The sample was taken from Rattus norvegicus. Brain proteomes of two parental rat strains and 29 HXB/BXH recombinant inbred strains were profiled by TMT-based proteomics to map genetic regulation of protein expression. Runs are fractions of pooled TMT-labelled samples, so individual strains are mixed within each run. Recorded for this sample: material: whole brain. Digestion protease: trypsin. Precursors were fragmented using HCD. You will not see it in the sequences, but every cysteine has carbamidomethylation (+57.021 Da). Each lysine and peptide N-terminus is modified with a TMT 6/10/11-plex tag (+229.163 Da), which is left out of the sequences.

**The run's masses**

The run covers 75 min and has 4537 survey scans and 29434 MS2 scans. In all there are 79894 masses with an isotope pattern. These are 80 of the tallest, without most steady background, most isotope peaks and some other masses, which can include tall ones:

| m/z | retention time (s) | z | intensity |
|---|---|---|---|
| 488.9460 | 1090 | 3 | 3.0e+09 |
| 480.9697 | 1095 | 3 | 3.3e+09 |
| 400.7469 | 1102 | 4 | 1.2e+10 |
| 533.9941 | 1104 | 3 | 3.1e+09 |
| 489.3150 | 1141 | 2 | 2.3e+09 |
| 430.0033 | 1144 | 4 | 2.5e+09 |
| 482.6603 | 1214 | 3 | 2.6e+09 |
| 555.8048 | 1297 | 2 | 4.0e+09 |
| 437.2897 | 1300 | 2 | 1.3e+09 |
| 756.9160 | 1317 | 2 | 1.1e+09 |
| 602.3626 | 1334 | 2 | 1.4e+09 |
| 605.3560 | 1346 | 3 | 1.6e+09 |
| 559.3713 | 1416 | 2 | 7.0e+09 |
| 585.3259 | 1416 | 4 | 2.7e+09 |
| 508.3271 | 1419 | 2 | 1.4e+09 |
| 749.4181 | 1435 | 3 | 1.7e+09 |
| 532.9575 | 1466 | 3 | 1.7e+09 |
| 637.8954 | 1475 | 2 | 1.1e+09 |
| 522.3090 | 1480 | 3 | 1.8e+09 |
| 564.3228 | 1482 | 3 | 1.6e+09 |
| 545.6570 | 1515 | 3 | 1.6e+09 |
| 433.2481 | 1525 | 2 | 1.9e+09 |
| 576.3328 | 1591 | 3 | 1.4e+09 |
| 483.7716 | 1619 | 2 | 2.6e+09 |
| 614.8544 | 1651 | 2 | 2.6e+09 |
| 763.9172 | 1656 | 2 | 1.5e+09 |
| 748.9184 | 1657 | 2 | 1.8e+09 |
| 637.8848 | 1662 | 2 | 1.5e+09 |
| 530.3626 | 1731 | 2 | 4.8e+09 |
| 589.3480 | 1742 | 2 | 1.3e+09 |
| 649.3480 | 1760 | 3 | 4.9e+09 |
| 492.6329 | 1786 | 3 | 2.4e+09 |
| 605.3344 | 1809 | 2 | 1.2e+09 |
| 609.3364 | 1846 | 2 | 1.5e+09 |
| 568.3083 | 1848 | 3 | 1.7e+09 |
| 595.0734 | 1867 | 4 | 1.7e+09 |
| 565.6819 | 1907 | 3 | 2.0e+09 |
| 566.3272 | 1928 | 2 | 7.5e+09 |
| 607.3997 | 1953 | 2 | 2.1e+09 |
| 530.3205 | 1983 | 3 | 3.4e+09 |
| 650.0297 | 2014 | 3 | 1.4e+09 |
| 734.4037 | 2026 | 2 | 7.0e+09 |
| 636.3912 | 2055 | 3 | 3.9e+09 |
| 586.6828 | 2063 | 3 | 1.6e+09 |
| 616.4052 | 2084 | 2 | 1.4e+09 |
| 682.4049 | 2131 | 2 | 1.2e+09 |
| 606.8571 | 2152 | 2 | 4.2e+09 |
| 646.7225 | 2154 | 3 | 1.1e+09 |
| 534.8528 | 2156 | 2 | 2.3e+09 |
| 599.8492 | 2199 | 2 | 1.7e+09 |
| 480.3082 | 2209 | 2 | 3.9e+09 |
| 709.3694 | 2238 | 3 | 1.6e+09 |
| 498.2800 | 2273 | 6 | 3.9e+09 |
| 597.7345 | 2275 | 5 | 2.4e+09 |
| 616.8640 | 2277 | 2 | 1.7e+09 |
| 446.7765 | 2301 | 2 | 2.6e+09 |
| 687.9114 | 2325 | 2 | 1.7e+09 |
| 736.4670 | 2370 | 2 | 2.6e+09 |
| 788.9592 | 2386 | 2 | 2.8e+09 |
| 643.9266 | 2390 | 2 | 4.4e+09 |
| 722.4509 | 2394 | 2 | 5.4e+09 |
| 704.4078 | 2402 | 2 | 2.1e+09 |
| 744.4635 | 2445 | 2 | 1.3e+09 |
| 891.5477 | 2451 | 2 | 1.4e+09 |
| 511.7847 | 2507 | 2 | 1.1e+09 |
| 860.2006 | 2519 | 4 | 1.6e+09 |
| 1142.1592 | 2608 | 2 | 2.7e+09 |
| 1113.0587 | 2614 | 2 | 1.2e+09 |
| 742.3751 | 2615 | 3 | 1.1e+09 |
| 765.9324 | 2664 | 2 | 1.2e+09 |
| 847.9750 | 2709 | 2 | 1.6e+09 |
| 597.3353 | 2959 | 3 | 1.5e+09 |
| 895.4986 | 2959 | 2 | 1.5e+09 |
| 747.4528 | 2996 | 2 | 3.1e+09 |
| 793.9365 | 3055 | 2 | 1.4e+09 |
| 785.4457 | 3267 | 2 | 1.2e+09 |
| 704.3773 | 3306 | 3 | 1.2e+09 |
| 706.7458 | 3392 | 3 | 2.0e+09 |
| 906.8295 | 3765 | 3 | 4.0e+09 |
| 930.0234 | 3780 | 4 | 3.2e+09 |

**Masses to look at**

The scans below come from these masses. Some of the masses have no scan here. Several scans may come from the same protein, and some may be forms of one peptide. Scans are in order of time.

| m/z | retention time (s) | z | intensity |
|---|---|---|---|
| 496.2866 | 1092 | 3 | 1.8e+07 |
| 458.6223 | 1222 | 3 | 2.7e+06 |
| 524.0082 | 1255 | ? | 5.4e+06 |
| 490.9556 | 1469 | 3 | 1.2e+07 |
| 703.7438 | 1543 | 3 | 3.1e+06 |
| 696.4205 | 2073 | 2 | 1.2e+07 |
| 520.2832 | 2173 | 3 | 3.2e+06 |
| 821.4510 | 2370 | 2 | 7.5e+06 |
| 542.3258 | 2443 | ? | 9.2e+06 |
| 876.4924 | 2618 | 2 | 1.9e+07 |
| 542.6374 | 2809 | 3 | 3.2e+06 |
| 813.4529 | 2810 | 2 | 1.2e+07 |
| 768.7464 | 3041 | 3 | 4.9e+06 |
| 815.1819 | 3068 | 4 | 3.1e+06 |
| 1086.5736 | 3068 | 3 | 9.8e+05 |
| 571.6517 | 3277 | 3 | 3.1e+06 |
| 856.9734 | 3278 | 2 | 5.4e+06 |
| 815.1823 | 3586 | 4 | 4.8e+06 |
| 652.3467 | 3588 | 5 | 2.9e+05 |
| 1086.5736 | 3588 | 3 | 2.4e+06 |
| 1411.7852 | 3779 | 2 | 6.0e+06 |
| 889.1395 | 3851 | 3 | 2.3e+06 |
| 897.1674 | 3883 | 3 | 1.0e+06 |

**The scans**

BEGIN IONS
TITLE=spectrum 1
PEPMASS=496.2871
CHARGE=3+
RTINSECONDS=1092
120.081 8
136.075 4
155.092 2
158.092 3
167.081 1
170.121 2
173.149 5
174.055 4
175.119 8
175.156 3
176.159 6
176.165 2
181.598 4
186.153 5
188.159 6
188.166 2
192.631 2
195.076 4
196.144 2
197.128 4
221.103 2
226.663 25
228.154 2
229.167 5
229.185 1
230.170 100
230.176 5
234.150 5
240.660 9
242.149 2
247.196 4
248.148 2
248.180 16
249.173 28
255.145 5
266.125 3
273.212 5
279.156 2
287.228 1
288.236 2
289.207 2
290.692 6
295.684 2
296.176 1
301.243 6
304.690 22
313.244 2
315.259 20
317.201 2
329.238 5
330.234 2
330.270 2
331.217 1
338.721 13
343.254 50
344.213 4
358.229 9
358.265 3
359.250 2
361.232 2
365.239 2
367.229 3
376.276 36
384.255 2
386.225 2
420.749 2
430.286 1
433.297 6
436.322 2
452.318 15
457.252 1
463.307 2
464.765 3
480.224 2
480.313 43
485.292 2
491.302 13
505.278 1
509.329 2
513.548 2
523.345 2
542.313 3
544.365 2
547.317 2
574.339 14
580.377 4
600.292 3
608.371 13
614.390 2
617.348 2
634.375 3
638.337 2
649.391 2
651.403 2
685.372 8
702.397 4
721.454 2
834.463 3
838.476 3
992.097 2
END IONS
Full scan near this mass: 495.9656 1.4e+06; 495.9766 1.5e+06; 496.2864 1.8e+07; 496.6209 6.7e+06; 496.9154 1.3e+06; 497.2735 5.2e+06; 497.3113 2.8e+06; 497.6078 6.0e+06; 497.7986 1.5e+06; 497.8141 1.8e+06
Labelled peaks: 376.276 y1, 491.302 y2, 638.337 y3, 343.254 b1, 480.313 b2, 240.660 b2++, 608.371 b3, 304.690 b3++, 721.454 b4, 361.232 b4++, 358.265 y1-H2O, 359.250 y1-NH3, 574.339 y3-CH4SO, 702.397 y4-CH4SO, 295.684 b3-H2O++, 296.176 b3-NH3++, 315.259 a1, 452.318 a2, 580.377 a3, 230.170 cleaved tag
Rank 1: LHQLQM(ox)DK, 0.99
From: Spectrin repeat containing nuclear envelope protein 1 (Syne1, A0ABK0LEP2)

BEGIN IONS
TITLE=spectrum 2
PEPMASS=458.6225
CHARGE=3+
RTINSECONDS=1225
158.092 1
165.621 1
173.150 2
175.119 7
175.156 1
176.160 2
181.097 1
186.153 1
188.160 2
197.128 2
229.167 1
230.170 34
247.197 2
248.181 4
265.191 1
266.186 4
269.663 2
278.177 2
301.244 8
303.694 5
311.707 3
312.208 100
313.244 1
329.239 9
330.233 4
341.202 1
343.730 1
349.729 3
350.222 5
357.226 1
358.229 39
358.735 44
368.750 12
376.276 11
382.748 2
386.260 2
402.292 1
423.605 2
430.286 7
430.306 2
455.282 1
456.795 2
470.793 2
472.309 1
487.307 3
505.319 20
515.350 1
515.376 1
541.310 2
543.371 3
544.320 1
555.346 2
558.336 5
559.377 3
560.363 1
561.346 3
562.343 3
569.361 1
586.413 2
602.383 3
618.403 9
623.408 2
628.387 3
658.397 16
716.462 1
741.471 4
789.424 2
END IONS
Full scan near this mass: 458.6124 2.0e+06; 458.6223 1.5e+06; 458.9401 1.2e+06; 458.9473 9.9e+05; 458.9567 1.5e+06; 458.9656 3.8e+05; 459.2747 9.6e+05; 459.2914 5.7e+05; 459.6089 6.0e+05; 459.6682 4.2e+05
Labelled peaks: 175.119 y1, 716.462 y4, 358.735 y4++, 329.239 b1, 430.286 b2, 543.371 b3, 658.397 b4, 158.092 y1-NH3, 515.350 y2-NH3, 602.383 y3-NH3, 349.729 y4-H2O++, 350.222 y4-NH3++, 301.244 a1, 402.292 a2, 515.376 a3, 230.170 cleaved tag
Rank 1: VTLDPSKR, 0.95
From: non-specific serine/threonine protein kinase (Mark4, A0A0G2JTD8)

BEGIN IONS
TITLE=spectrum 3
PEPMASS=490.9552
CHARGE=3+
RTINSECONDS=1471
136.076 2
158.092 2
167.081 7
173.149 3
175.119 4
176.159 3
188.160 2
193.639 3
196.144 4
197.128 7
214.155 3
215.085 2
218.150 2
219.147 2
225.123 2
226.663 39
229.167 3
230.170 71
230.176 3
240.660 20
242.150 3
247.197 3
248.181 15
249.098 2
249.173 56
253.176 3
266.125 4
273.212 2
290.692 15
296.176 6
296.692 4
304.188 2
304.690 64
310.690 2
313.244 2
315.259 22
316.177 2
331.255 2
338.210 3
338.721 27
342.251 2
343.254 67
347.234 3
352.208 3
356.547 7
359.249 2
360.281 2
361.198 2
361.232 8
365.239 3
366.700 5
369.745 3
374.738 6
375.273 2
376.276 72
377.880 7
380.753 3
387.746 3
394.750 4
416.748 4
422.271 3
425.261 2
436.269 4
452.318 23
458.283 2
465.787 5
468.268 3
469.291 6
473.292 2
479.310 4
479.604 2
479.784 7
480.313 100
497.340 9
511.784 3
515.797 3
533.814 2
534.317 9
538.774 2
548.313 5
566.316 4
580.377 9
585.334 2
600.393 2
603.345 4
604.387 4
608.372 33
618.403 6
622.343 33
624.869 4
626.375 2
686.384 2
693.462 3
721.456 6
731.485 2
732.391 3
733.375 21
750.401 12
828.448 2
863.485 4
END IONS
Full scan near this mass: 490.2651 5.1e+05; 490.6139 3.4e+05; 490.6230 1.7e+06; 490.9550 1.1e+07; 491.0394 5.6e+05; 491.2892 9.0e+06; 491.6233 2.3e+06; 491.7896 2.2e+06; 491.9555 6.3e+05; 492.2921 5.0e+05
Compared with scan 1, this peptide measures about 16.00 Da lighter. The peaks in common include that scan's b1, b2, b2++, b3, b3++, b4, b4++ and y1. Shifted by that mass: scan 1's y3 to 622.343.
Labelled peaks: 376.276 y1, 622.343 y3, 750.401 y4, 863.485 y5, 343.254 b1, 480.313 b2, 240.660 b2++, 608.372 b3, 304.690 b3++, 721.456 b4, 361.232 b4++, 425.261 b5++, 359.249 y1-NH3, 473.292 y2-H2O, 732.391 y4-H2O, 733.375 y4-NH3, 366.700 y4-H2O++, 296.176 b3-NH3++, 416.748 b5-NH3++, 315.259 a1, 452.318 a2, 580.377 a3, 693.462 a4, 214.155 internal-QL-CO, 242.150 internal-QL, 266.125 internal-HQ, 230.170 cleaved tag
Rank 1: LHQLQMDK, 0.98
From: Spectrin repeat containing nuclear envelope protein 1 (Syne1, A0ABK0LEP2)

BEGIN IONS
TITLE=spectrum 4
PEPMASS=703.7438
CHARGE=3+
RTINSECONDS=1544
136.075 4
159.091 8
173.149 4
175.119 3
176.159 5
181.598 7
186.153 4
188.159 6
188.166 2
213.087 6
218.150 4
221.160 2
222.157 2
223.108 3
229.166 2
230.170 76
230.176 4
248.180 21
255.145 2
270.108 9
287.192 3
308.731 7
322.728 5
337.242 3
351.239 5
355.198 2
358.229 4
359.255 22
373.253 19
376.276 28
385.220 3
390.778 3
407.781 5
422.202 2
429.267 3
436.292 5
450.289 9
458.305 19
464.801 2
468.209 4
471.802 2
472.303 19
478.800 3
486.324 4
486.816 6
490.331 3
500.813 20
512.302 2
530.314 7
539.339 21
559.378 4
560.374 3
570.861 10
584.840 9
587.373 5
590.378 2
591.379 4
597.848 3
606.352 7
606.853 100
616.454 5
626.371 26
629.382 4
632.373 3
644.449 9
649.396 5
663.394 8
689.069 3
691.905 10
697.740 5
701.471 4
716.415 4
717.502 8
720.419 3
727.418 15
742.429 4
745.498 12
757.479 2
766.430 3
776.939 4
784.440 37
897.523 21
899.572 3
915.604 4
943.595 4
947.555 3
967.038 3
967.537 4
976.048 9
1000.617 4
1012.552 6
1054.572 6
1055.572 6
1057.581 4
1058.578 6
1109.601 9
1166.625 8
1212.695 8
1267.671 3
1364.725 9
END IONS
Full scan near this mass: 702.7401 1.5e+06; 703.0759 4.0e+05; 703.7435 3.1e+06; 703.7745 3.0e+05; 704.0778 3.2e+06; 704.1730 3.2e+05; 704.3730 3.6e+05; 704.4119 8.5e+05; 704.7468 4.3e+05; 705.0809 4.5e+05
Labelled peaks: 376.276 y1, 539.339 y2, 626.371 y3, 727.418 y4, 784.440 y5, 897.523 y6, 1012.552 y7, 1109.601 y8, 1166.625 y9, 1267.671 y10, 1364.725 y11, 287.192 b1, 644.449 b2, 322.728 b2++, 745.498 b3, 373.253 b3++, 943.595 b5, 472.303 b5++, 1000.617 b6, 500.813 b6++, 1212.695 b8, 606.853 b8++, 663.394 b9++, 691.905 b10++, 742.429 b11++, 766.430 y5-H2O, 597.848 b8-H2O++, 776.939 b12-H2O++, 616.454 a2, 717.502 a3, 915.604 a5, 697.740 prec-H2O+++, 213.087 internal-PD, 270.108 internal-GPD, 468.209 internal-PTGPD, 136.075 imm(Y), 230.170 cleaved tag
Rank 1: GKTPTGPDLGTSYK, 0.99
From: Spectrin repeat containing nuclear envelope protein 1 (Syne1, A0ABK0LEP2)

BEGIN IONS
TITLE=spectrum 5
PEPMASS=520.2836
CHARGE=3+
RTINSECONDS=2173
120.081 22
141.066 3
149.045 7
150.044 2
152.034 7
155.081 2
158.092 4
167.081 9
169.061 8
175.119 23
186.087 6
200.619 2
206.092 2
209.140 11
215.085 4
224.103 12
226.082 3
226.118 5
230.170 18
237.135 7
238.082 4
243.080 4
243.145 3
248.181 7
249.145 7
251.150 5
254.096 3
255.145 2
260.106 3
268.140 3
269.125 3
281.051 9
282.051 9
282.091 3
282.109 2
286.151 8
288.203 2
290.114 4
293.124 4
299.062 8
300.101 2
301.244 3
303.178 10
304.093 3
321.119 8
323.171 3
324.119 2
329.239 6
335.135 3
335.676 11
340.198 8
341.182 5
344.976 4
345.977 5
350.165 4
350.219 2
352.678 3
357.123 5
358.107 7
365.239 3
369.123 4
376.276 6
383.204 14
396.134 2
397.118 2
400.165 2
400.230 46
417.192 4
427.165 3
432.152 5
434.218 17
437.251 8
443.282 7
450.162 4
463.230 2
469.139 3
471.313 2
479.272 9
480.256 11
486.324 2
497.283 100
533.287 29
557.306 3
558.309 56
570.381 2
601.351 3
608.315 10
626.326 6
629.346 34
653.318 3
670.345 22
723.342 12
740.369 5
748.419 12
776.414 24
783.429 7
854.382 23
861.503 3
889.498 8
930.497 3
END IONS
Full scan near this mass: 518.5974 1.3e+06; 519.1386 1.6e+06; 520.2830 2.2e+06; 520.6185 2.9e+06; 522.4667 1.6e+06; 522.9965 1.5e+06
Labelled peaks: 175.119 y1, 303.178 y2, 434.218 y3, 533.287 y4, 670.345 y5, 335.676 y5++, 783.429 y6, 930.497 y7, 329.239 b1, 443.282 b2, 558.309 b3, 629.346 b4, 776.414 b5, 889.498 b6, 158.092 y1-NH3, 286.151 y2-NH3, 417.192 y3-NH3, 653.318 y5-NH3, 301.244 a1, 601.351 a4, 748.419 a5, 861.503 a6, 350.219 internal-LHV, 120.081 imm(F), 230.170 cleaved tag
Rank 1: VNDAFLHVMQR, 0.99
From: Quinone oxidoreductase-like protein 2 (B0BNC9)

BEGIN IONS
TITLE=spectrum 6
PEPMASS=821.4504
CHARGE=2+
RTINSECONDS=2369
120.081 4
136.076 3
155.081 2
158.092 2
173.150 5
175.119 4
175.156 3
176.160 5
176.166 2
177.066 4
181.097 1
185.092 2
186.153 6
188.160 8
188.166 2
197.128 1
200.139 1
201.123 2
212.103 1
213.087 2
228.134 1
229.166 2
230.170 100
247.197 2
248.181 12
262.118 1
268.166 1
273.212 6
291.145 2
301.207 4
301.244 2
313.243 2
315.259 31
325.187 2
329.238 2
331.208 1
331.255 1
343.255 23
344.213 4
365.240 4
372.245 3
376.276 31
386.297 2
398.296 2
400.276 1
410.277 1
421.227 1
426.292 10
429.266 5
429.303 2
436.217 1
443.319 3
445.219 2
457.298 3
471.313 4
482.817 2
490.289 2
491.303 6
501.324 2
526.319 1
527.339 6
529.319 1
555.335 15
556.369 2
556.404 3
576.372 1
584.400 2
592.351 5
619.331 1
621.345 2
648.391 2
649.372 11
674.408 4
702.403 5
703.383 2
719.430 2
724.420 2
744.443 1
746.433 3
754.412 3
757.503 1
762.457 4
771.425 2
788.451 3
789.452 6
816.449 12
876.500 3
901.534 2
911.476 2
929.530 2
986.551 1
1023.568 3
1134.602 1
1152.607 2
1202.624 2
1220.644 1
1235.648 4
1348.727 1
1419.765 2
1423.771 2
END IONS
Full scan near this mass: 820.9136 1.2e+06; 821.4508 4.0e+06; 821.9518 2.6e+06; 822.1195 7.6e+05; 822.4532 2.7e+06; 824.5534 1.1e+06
Labelled peaks: 376.276 y1, 491.303 y2, 592.351 y3, 649.372 y4, 762.457 y5, 876.500 y6, 1023.568 y7, 1152.607 y8, 343.255 b1, 490.289 b2, 619.331 b3, 744.443 y5-H2O, 1134.602 y8-H2O, 1235.648 y9-CH4SO, 426.292 b2-CH4SO, 555.335 b3-CH4SO, 702.403 b4-CH4SO, 816.449 b5-CH4SO, 929.530 b6-CH4SO, 986.551 b7-CH4SO, 1202.624 b9-CH4SO, 315.259 a1, 789.452 prec-CH4SO++, 120.081 imm(F), 230.170 cleaved tag
Rank 1: LM(ox)EFNLGTDK, 0.99
From: Exocyst complex component 5 (Exoc5, P97878)

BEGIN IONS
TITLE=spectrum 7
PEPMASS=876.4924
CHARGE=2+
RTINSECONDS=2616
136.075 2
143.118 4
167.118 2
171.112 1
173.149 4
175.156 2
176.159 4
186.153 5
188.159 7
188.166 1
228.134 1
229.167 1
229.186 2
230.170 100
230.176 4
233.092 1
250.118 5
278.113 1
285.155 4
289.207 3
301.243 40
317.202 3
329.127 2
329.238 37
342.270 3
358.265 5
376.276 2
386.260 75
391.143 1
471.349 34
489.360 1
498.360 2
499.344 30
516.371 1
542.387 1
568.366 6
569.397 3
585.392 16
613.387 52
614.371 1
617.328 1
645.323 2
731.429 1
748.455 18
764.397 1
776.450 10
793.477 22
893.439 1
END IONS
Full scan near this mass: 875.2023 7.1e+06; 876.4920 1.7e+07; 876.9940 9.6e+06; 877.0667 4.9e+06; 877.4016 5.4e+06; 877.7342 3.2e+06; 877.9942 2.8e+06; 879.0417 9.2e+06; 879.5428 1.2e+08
Labelled peaks: 376.276 y1, 489.360 y2, 317.202 b1, 645.323 b4, 893.439 b6, 358.265 y1-H2O, 471.349 y2-H2O, 289.207 a1, 386.260 a2, 617.328 a4, 230.170 cleaved tag
Rank 1: SPACFTLQELK, 0.98
From: Ran GTPase-activating protein 1 (Rangap1, A0A0G2K5R3)

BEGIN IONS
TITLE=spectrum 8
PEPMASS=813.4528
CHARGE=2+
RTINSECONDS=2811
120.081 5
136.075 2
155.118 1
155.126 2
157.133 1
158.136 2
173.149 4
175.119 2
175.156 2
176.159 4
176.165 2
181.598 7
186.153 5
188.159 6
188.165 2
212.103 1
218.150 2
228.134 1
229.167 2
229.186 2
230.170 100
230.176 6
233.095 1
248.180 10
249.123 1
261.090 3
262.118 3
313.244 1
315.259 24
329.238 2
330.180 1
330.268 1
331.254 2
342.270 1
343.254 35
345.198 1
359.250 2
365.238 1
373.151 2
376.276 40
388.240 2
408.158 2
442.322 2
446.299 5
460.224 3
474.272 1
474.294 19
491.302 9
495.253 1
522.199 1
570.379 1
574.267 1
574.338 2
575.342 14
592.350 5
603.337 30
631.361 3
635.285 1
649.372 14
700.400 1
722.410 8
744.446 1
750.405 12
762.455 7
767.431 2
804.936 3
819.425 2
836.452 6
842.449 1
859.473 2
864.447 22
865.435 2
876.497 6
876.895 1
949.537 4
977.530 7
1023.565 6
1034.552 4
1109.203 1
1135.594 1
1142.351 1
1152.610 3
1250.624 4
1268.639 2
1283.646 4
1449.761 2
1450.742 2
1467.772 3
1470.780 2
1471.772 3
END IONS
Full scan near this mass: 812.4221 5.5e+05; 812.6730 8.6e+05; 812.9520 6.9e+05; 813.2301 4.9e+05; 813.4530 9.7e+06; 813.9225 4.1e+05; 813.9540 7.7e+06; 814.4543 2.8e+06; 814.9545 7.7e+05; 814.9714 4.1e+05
Against scan 6, this peptide measures about 16.00 Da lighter. Shared peaks include that scan's y1, y2, y3, y4, y5, y6, y7 and y8. Moved by the same mass: scan 6's b2 to 474.294, b3 to 603.337.
Labelled peaks: 376.276 y1, 491.302 y2, 592.350 y3, 649.372 y4, 762.455 y5, 876.497 y6, 1023.565 y7, 1152.610 y8, 1283.646 y9, 343.254 b1, 474.294 b2, 603.337 b3, 750.405 b4, 864.447 b5, 977.530 b6, 1034.552 b7, 1135.594 b8, 1250.624 b9, 359.250 y1-NH3, 474.272 y2-NH3, 574.338 y3-H2O, 631.361 y4-H2O, 744.446 y5-H2O, 859.473 y6-NH3, 315.259 a1, 446.299 a2, 575.342 a3, 722.410 a4, 836.452 a5, 949.537 a6, 804.936 prec-NH3++, 228.134 internal-NL, 233.095 internal-ME-CO, 261.090 internal-ME, 262.118 internal-FN, 408.158 internal-MEF, 522.199 internal-MEFN, 120.081 imm(F), 230.170 cleaved tag
Rank 1: LMEFNLGTDK, 0.99
From: Exocyst complex component 5 (Exoc5, P97878)

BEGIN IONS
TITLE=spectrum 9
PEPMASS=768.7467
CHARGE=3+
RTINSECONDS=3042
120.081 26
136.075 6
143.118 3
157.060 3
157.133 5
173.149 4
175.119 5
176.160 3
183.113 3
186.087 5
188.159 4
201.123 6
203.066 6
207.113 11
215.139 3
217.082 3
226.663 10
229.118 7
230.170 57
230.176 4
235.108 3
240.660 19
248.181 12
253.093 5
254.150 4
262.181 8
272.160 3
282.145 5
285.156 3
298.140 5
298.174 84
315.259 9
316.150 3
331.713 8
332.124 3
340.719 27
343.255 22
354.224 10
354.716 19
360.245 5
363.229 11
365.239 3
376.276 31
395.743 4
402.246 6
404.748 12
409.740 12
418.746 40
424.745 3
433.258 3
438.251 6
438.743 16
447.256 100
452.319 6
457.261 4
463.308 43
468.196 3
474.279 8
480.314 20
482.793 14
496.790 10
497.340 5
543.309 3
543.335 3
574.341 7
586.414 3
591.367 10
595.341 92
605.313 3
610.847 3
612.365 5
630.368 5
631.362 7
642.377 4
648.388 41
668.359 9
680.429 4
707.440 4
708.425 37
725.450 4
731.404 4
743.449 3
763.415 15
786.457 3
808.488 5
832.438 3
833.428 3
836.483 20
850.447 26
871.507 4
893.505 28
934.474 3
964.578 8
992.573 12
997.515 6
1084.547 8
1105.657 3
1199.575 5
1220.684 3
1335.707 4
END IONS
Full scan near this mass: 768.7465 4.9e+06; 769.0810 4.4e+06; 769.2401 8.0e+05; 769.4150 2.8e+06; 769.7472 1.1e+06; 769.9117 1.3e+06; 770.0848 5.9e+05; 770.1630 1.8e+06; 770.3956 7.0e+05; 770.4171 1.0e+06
Labelled peaks: 376.276 y1, 463.308 y2, 591.367 y3, 648.388 y4, 763.415 y5, 850.447 y6, 997.515 y7, 1084.547 y8, 1199.575 y9, 343.255 b1, 480.314 b2, 240.660 b2++, 595.341 b3, 298.174 b3++, 708.425 b4, 354.716 b4++, 836.483 b5, 418.746 b5++, 893.505 b6, 447.256 b6++, 992.573 b7, 496.790 b7++, 1105.657 b8, 1220.684 b9, 610.847 b9++, 574.341 y3-NH3, 631.362 y4-NH3, 832.438 y6-H2O, 833.428 y6-NH3, 409.740 b5-H2O++, 438.251 b6-H2O++, 438.743 b6-NH3++, 315.259 a1, 452.319 a2, 680.429 a4, 808.488 a5, 964.578 a7, 186.087 internal-QG, 201.123 internal-DL-CO, 203.066 internal-DS, 207.113 internal-SF-CO, 229.118 internal-DL, 235.108 internal-SF, 253.093 internal-HD, 285.156 internal-QGV, 298.140 internal-LDS-H2O, 316.150 internal-LDS, 120.081 imm(F), 230.170 cleaved tag
Rank 1: LHDLQGVLDSFSDGQSK, 0.99
From: Spectrin repeat containing nuclear envelope protein 1 (Syne1, A0ABK0LEP2)

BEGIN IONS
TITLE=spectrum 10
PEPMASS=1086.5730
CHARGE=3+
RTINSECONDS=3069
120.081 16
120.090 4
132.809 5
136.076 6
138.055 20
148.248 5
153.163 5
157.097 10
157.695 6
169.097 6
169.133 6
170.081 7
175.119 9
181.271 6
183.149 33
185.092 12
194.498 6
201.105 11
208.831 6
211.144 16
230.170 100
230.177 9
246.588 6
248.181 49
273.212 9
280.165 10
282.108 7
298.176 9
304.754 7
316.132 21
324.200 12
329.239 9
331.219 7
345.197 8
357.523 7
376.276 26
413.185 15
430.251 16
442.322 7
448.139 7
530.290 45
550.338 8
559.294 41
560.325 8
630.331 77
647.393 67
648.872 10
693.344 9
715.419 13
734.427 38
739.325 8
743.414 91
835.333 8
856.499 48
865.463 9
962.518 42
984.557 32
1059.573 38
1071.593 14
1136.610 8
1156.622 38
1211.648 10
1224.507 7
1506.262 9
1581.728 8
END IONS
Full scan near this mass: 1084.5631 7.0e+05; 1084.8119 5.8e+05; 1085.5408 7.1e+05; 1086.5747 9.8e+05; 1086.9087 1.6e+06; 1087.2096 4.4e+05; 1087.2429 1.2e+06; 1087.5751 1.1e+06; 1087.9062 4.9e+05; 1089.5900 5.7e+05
Labelled peaks: 376.276 y1, 550.338 y3, 647.393 y4, 324.200 y4++, 734.427 y5, 865.463 y6, 962.518 y7, 1059.573 y8, 530.290 y8++, 1156.622 y9, 430.251 b2, 559.294 b3, 630.331 b4, 743.414 b5, 856.499 b6, 984.557 b7, 1071.593 b8, 1211.648 b10-CH4SO, 331.219 a1, 715.419 a5, 157.097 internal-SP-CO, 183.149 internal-PI-CO, 185.092 internal-SP, 211.144 internal-PI, 280.165 internal-SPI-H2O, 298.176 internal-SPI, 316.132 internal-PMS, 413.185 internal-PPMS, 230.170 cleaved tag
Rank 1: EAEALLQSM(ox)GLTTDSPIVPPPMSPSSK, 0.99
From: Isoform 2B of Cytoplasmic dynein 1 intermediate chain 2 (Dync1i2, Q62871-2) (or a close relative)

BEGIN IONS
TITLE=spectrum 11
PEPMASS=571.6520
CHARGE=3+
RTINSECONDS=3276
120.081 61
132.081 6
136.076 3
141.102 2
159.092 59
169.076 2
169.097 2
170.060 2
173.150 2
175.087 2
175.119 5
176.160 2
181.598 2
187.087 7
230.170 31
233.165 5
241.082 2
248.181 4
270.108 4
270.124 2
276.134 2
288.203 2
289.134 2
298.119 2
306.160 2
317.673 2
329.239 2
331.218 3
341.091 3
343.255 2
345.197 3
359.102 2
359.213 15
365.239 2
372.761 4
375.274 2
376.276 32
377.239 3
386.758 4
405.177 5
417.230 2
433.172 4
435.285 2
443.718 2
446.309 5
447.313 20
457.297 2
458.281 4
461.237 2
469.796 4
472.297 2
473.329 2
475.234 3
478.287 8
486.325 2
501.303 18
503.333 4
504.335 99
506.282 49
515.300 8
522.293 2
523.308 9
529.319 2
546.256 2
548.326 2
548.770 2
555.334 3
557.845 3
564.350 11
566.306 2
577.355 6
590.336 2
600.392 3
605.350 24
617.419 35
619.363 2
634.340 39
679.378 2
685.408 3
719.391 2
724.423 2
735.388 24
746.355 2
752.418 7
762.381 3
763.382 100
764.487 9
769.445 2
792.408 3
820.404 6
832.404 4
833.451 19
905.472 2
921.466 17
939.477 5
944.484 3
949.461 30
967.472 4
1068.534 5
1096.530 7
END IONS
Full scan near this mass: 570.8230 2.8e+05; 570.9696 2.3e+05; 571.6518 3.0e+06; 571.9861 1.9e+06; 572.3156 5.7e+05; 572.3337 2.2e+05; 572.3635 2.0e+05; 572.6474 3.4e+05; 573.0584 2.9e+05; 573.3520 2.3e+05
Labelled peaks: 376.276 y1, 447.313 y2, 504.335 y3, 617.419 y4, 764.487 y5, 359.213 b1, 506.282 b2, 634.340 b3, 763.382 b4, 949.461 b5, 1096.530 b6, 486.325 y3-H2O, 600.392 y4-NH3, 746.355 b4-NH3, 331.218 a1, 478.287 a2, 735.388 a4, 921.466 a5, 1068.534 a6, 276.134 internal-FQ, 405.177 internal-FQE, 120.081 imm(F), 159.092 imm(W), 230.170 cleaved tag
Rank 1: EFQEWFLGAK, 0.99
From: Spectrin repeat containing nuclear envelope protein 1 (Syne1, A0ABK0LEP2)

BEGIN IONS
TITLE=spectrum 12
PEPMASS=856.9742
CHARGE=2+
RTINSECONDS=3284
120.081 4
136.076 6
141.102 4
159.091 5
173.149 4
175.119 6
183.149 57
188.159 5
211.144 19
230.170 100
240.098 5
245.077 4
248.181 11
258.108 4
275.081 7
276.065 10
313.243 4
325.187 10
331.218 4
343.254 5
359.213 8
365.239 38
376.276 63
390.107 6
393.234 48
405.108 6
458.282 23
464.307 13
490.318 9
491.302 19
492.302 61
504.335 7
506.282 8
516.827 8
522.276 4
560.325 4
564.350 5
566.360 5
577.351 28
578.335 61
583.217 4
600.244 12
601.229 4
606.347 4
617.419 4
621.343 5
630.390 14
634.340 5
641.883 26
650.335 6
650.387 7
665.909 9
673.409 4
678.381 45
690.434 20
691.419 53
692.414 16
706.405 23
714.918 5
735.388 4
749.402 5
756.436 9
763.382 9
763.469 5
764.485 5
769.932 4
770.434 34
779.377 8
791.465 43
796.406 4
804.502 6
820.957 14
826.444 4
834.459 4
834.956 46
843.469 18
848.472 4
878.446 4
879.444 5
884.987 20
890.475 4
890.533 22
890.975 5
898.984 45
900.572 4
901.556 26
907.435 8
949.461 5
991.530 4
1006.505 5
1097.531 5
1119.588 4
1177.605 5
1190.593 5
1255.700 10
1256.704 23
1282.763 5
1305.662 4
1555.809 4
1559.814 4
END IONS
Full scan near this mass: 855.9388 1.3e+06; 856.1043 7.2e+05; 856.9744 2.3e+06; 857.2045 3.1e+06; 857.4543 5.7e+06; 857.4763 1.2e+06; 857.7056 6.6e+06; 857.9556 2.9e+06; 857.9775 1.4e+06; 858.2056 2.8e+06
Same neutral mass as scan 11, in a different charge state and at about the same time. Recurring here: scan 11's b2, b3, b4, b5, y1, y3, y4 and y5.
Labelled peaks: 376.276 y1, 504.335 y3, 617.419 y4, 764.485 y5, 359.213 b1, 506.282 b2, 634.340 b3, 763.382 b4, 949.461 b5, 331.218 a1, 606.347 a3, 735.388 a4, 120.081 imm(F), 159.091 imm(W), 230.170 cleaved tag
Rank 1: EFQEWFLGAK, 0.90
From: Spectrin repeat containing nuclear envelope protein 1 (Syne1, A0ABK0LEP2)

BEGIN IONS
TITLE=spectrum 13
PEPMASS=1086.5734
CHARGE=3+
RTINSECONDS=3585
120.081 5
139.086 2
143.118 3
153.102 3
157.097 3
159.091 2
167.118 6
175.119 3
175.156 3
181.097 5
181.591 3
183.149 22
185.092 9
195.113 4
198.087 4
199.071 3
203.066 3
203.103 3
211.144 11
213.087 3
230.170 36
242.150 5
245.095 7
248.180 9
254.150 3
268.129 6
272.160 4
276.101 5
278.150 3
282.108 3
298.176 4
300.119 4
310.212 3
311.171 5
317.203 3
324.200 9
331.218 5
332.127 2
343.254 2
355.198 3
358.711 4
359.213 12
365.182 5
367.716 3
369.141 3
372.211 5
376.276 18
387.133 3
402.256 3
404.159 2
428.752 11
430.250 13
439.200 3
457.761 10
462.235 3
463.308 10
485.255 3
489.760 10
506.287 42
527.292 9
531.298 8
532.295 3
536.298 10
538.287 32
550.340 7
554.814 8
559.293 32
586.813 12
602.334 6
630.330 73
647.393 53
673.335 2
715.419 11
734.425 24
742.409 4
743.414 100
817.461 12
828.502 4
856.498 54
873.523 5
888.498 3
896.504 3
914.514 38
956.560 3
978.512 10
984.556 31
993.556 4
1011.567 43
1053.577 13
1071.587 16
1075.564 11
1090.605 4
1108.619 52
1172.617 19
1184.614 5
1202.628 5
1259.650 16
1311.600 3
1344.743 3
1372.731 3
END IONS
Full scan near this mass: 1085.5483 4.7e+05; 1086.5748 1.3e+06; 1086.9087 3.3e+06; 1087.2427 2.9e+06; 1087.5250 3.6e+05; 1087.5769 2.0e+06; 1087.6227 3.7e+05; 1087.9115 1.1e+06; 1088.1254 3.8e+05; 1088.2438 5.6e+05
The same precursor as scan 10, but 9 min later. A modification may sit on another residue here, which would move the fragments between the two sites. Shared peaks include that scan's b6, b7, b8, y1, y3, y4, y4++ and y5.
Labelled peaks: 376.276 y1, 463.308 y2, 550.340 y3, 647.393 y4, 324.200 y4++, 734.425 y5, 367.716 y5++, 978.512 y7, 489.760 y7++, 1075.564 y8, 538.287 y8++, 1172.617 y9, 586.813 y9++, 359.213 b1, 430.250 b2, 559.293 b3, 630.330 b4, 743.414 b5, 856.498 b6, 984.556 b7, 1071.587 b8, 1202.628 b9, 1259.650 b10, 1372.731 b11, 358.711 y5-H2O++, 817.461 y6-CH4SO, 914.514 y7-CH4SO, 457.761 y7-CH4SO++, 1011.567 y8-CH4SO, 506.287 y8-CH4SO++, 1108.619 y9-CH4SO, 554.814 y9-CH4SO++, 1053.577 b8-H2O, 1184.614 b9-H2O, 331.218 a1, 402.256 a2, 531.298 a3, 602.334 a4, 715.419 a5, 828.502 a6, 956.560 a7, 1344.743 a11, 157.097 internal-SP-CO, 167.118 internal-PP-CO, 183.149 internal-PI-CO, 185.092 internal-SP, 195.113 internal-PP, 203.066 internal-DS, 203.103 internal-TT, 211.144 internal-PI, 242.150 internal-LQ, 245.095 internal-PM(ox), 254.150 internal-GLT-H2O, 272.160 internal-GLT, 276.101 internal-SMG, 282.108 internal-DSP-H2O, 298.176 internal-SPI, 300.119 internal-DSP, 310.212 internal-PIV, 332.127 internal-PM(ox)S, 404.159 internal-QSMG, 439.200 internal-PPPM(ox), 230.170 cleaved tag
Rank 1: EAEALLQSMGLTTDSPIVPPPM(ox)SPSSK, 0.99
From: Isoform 2B of Cytoplasmic dynein 1 intermediate chain 2 (Dync1i2, Q62871-2) (or a close relative)

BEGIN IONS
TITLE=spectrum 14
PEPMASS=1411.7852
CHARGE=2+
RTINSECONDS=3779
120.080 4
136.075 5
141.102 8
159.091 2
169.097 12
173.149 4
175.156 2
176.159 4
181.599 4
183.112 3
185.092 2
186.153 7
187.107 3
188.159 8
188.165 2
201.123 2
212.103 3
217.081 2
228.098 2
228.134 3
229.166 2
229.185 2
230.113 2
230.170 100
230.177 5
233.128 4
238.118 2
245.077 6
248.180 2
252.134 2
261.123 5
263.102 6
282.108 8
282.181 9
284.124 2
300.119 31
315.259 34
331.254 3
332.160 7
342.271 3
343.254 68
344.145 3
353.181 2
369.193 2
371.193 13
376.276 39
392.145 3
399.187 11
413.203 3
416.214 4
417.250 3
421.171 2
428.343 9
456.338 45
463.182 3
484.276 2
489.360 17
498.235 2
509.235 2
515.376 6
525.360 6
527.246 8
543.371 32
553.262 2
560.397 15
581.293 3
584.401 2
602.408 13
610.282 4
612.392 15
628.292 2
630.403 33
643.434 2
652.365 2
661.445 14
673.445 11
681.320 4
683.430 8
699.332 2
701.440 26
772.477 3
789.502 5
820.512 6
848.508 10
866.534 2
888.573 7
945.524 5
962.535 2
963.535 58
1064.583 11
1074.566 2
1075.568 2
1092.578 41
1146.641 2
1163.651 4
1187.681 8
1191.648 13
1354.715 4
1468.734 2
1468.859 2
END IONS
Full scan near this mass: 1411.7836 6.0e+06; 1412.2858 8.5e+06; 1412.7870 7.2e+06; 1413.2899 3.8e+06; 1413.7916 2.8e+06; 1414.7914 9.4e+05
Labelled peaks: 376.276 y1, 489.360 y2, 560.397 y3, 661.445 y4, 789.502 y5, 888.573 y6, 1187.681 y9, 1468.859 y12, 343.254 b1, 456.338 b2, 543.371 b3, 630.403 b4, 701.440 b5, 848.508 b6, 963.535 b7, 1092.578 b8, 1191.648 b9, 1354.715 b10, 643.434 y4-H2O, 772.477 y5-NH3, 525.360 b3-H2O, 612.392 b4-H2O, 683.430 b5-H2O, 945.524 b7-H2O, 1074.566 b8-H2O, 315.259 a1, 428.343 a2, 515.376 a3, 602.408 a4, 673.445 a5, 820.512 a6, 1064.583 a8, 1163.651 a9, 141.102 internal-PA-CO, 169.097 internal-PA, 183.112 internal-LS-H2O, 185.092 internal-PS, 201.123 internal-LS, 212.103 internal-QT-H2O, 217.081 internal-DE-CO, 228.134 internal-VQ, 230.113 internal-QT, 233.128 internal-YP-CO, 245.077 internal-DE, 261.123 internal-YP, 263.102 internal-FD, 282.108 internal-PSD-H2O, 282.181 internal-PAL, 300.119 internal-PSD, 332.160 internal-YPA, 344.145 internal-DEV, 392.145 internal-FDE, 399.187 internal-PSDV, 413.203 internal-LPSD, 421.171 internal-SAFD, 463.182 internal-AFDE, 527.246 internal-PSDVQ, 581.293 internal-PALPSD, 628.292 internal-PSDVQT, 120.080 imm(F), 136.075 imm(Y), 230.170 cleaved tag, 1075.568 b8-H2O M+1
Rank 1: LLSSAFDEVYPALPSDVQTAIK, 0.99
From: Importin 5 (Ipo5, A0ABK0LAL4)

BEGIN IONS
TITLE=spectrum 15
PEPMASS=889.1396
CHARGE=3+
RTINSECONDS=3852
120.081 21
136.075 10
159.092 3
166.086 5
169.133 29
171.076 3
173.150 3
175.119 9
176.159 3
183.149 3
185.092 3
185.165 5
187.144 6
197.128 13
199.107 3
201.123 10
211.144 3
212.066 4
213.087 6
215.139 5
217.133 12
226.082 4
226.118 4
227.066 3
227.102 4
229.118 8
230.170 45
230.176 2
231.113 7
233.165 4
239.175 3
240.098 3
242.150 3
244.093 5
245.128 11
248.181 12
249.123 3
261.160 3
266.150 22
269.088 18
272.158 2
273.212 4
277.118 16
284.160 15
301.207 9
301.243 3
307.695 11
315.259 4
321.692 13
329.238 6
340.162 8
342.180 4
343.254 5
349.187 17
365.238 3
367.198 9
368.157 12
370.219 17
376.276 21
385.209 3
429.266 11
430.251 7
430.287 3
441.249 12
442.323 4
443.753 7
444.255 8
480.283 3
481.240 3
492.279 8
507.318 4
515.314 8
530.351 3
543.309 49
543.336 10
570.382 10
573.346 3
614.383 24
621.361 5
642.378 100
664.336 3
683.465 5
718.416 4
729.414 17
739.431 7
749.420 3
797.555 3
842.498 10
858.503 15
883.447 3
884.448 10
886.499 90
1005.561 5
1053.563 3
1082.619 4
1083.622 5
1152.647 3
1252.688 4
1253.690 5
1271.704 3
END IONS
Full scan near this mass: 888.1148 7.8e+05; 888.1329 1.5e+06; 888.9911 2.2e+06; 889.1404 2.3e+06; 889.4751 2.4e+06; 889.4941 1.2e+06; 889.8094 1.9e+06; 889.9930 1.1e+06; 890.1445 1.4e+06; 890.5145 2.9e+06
Labelled peaks: 376.276 y1, 507.318 y2, 621.361 y3, 749.420 y4, 301.207 b1, 430.251 b2, 543.336 b3, 729.414 b4, 842.498 b5, 1005.561 b6, 273.212 a1, 136.075 imm(Y), 159.092 imm(W), 230.170 cleaved tag
Rank 1: AELWIYLQDADQQLQNMK, 0.90
From: Spectrin repeat containing nuclear envelope protein 1 (Syne1, A0ABK0LEP2)

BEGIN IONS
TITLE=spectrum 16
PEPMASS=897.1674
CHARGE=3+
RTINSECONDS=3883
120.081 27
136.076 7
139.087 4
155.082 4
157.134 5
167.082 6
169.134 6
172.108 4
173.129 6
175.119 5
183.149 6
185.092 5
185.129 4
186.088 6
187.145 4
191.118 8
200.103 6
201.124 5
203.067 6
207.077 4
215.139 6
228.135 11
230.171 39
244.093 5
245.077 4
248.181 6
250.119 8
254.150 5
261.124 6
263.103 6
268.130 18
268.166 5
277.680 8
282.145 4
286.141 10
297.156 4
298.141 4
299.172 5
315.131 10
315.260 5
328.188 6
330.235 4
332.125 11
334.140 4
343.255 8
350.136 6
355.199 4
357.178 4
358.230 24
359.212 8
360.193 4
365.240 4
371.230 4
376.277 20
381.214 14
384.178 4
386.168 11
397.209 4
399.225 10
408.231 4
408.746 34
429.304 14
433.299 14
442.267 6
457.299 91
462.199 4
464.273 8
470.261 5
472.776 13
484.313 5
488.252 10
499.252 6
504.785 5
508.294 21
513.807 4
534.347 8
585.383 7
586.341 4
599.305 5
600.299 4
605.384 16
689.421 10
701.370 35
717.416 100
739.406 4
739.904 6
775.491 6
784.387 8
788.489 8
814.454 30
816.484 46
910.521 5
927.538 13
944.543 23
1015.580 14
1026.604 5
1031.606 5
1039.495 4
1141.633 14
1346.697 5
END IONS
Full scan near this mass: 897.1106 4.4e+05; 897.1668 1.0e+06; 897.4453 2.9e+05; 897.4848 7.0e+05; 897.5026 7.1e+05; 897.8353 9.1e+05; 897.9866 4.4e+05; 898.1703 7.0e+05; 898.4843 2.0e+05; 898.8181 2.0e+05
Labelled peaks: 376.277 y1, 433.299 y2, 534.347 y3, 605.384 y4, 775.491 y6, 1031.606 y9, 586.341 b4, 701.370 b5, 814.454 b6, 927.538 b7, 1026.604 b8, 1141.633 b9, 230.171 cleaved tag
Rank 1: DLGADIIVDMATLTGAQGIATGK, 0.99
From: Aminopeptidase-like 1 (Npepl1, A0A8I5Y6D5)

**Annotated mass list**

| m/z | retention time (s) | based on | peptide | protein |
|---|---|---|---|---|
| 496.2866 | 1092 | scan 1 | LHQLQM(ox)DK | Syne1 |
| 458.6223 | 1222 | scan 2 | VTLDPSKR | Mark4 |
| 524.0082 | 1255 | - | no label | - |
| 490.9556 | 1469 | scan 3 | LHQLQMDK | Syne1 |
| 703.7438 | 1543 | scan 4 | GKTPTGPDLGTSYK | Syne1 |
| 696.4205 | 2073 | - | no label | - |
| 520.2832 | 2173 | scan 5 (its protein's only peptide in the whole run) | VNDAFLHVMQR | Quinone oxidoreductase-like protein 2 (B0BNC9) (rests on one peptide) |
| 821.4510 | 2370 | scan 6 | LM(ox)EFNLGTDK | Exoc5 |
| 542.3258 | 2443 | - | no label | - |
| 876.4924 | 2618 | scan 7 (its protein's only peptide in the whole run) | SPACFTLQELK | Rangap1 (rests on one peptide) |
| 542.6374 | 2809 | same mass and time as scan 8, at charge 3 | LMEFNLGTDK | Exoc5 |
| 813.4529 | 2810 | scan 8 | LMEFNLGTDK | Exoc5 |
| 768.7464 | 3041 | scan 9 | LHDLQGVLDSFSDGQSK | Syne1 |
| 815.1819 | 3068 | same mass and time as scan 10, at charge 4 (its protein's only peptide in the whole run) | EAEALLQSM(ox)GLTTDSPIVPPPMSPSSK | Dync1i2 (or a close relative) (rests on one peptide) |
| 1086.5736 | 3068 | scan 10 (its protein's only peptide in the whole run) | EAEALLQSM(ox)GLTTDSPIVPPPMSPSSK | Dync1i2 (or a close relative) (rests on one peptide) |
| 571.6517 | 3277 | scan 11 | EFQEWFLGAK | Syne1 |
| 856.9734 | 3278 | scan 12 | EFQEWFLGAK | Syne1 |
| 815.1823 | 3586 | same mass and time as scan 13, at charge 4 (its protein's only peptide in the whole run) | EAEALLQSMGLTTDSPIVPPPM(ox)SPSSK | Dync1i2 (or a close relative) (rests on one peptide) |
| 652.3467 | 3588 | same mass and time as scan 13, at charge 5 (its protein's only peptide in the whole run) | EAEALLQSMGLTTDSPIVPPPM(ox)SPSSK | Dync1i2 (or a close relative) (rests on one peptide) |
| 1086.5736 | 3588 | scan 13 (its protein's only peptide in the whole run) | EAEALLQSMGLTTDSPIVPPPM(ox)SPSSK | Dync1i2 (or a close relative) (rests on one peptide) |
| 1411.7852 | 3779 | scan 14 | LLSSAFDEVYPALPSDVQTAIK | Ipo5 |
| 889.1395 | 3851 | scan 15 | AELWIYLQDADQQLQNMK | Syne1 |
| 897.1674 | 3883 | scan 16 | DLGADIIVDMATLTGAQGIATGK | Npepl1 |

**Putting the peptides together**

- Scans 1, 3, 4, 9, 11, 12 and 15: 5 peptides of Spectrin repeat containing nuclear envelope protein 1 (Syne1, A0ABK0LEP2). These scans cover residues 2405-2414, 2434-2450, 4128-4145, 6905-6912 and 8382-8395 of its 8820 residues.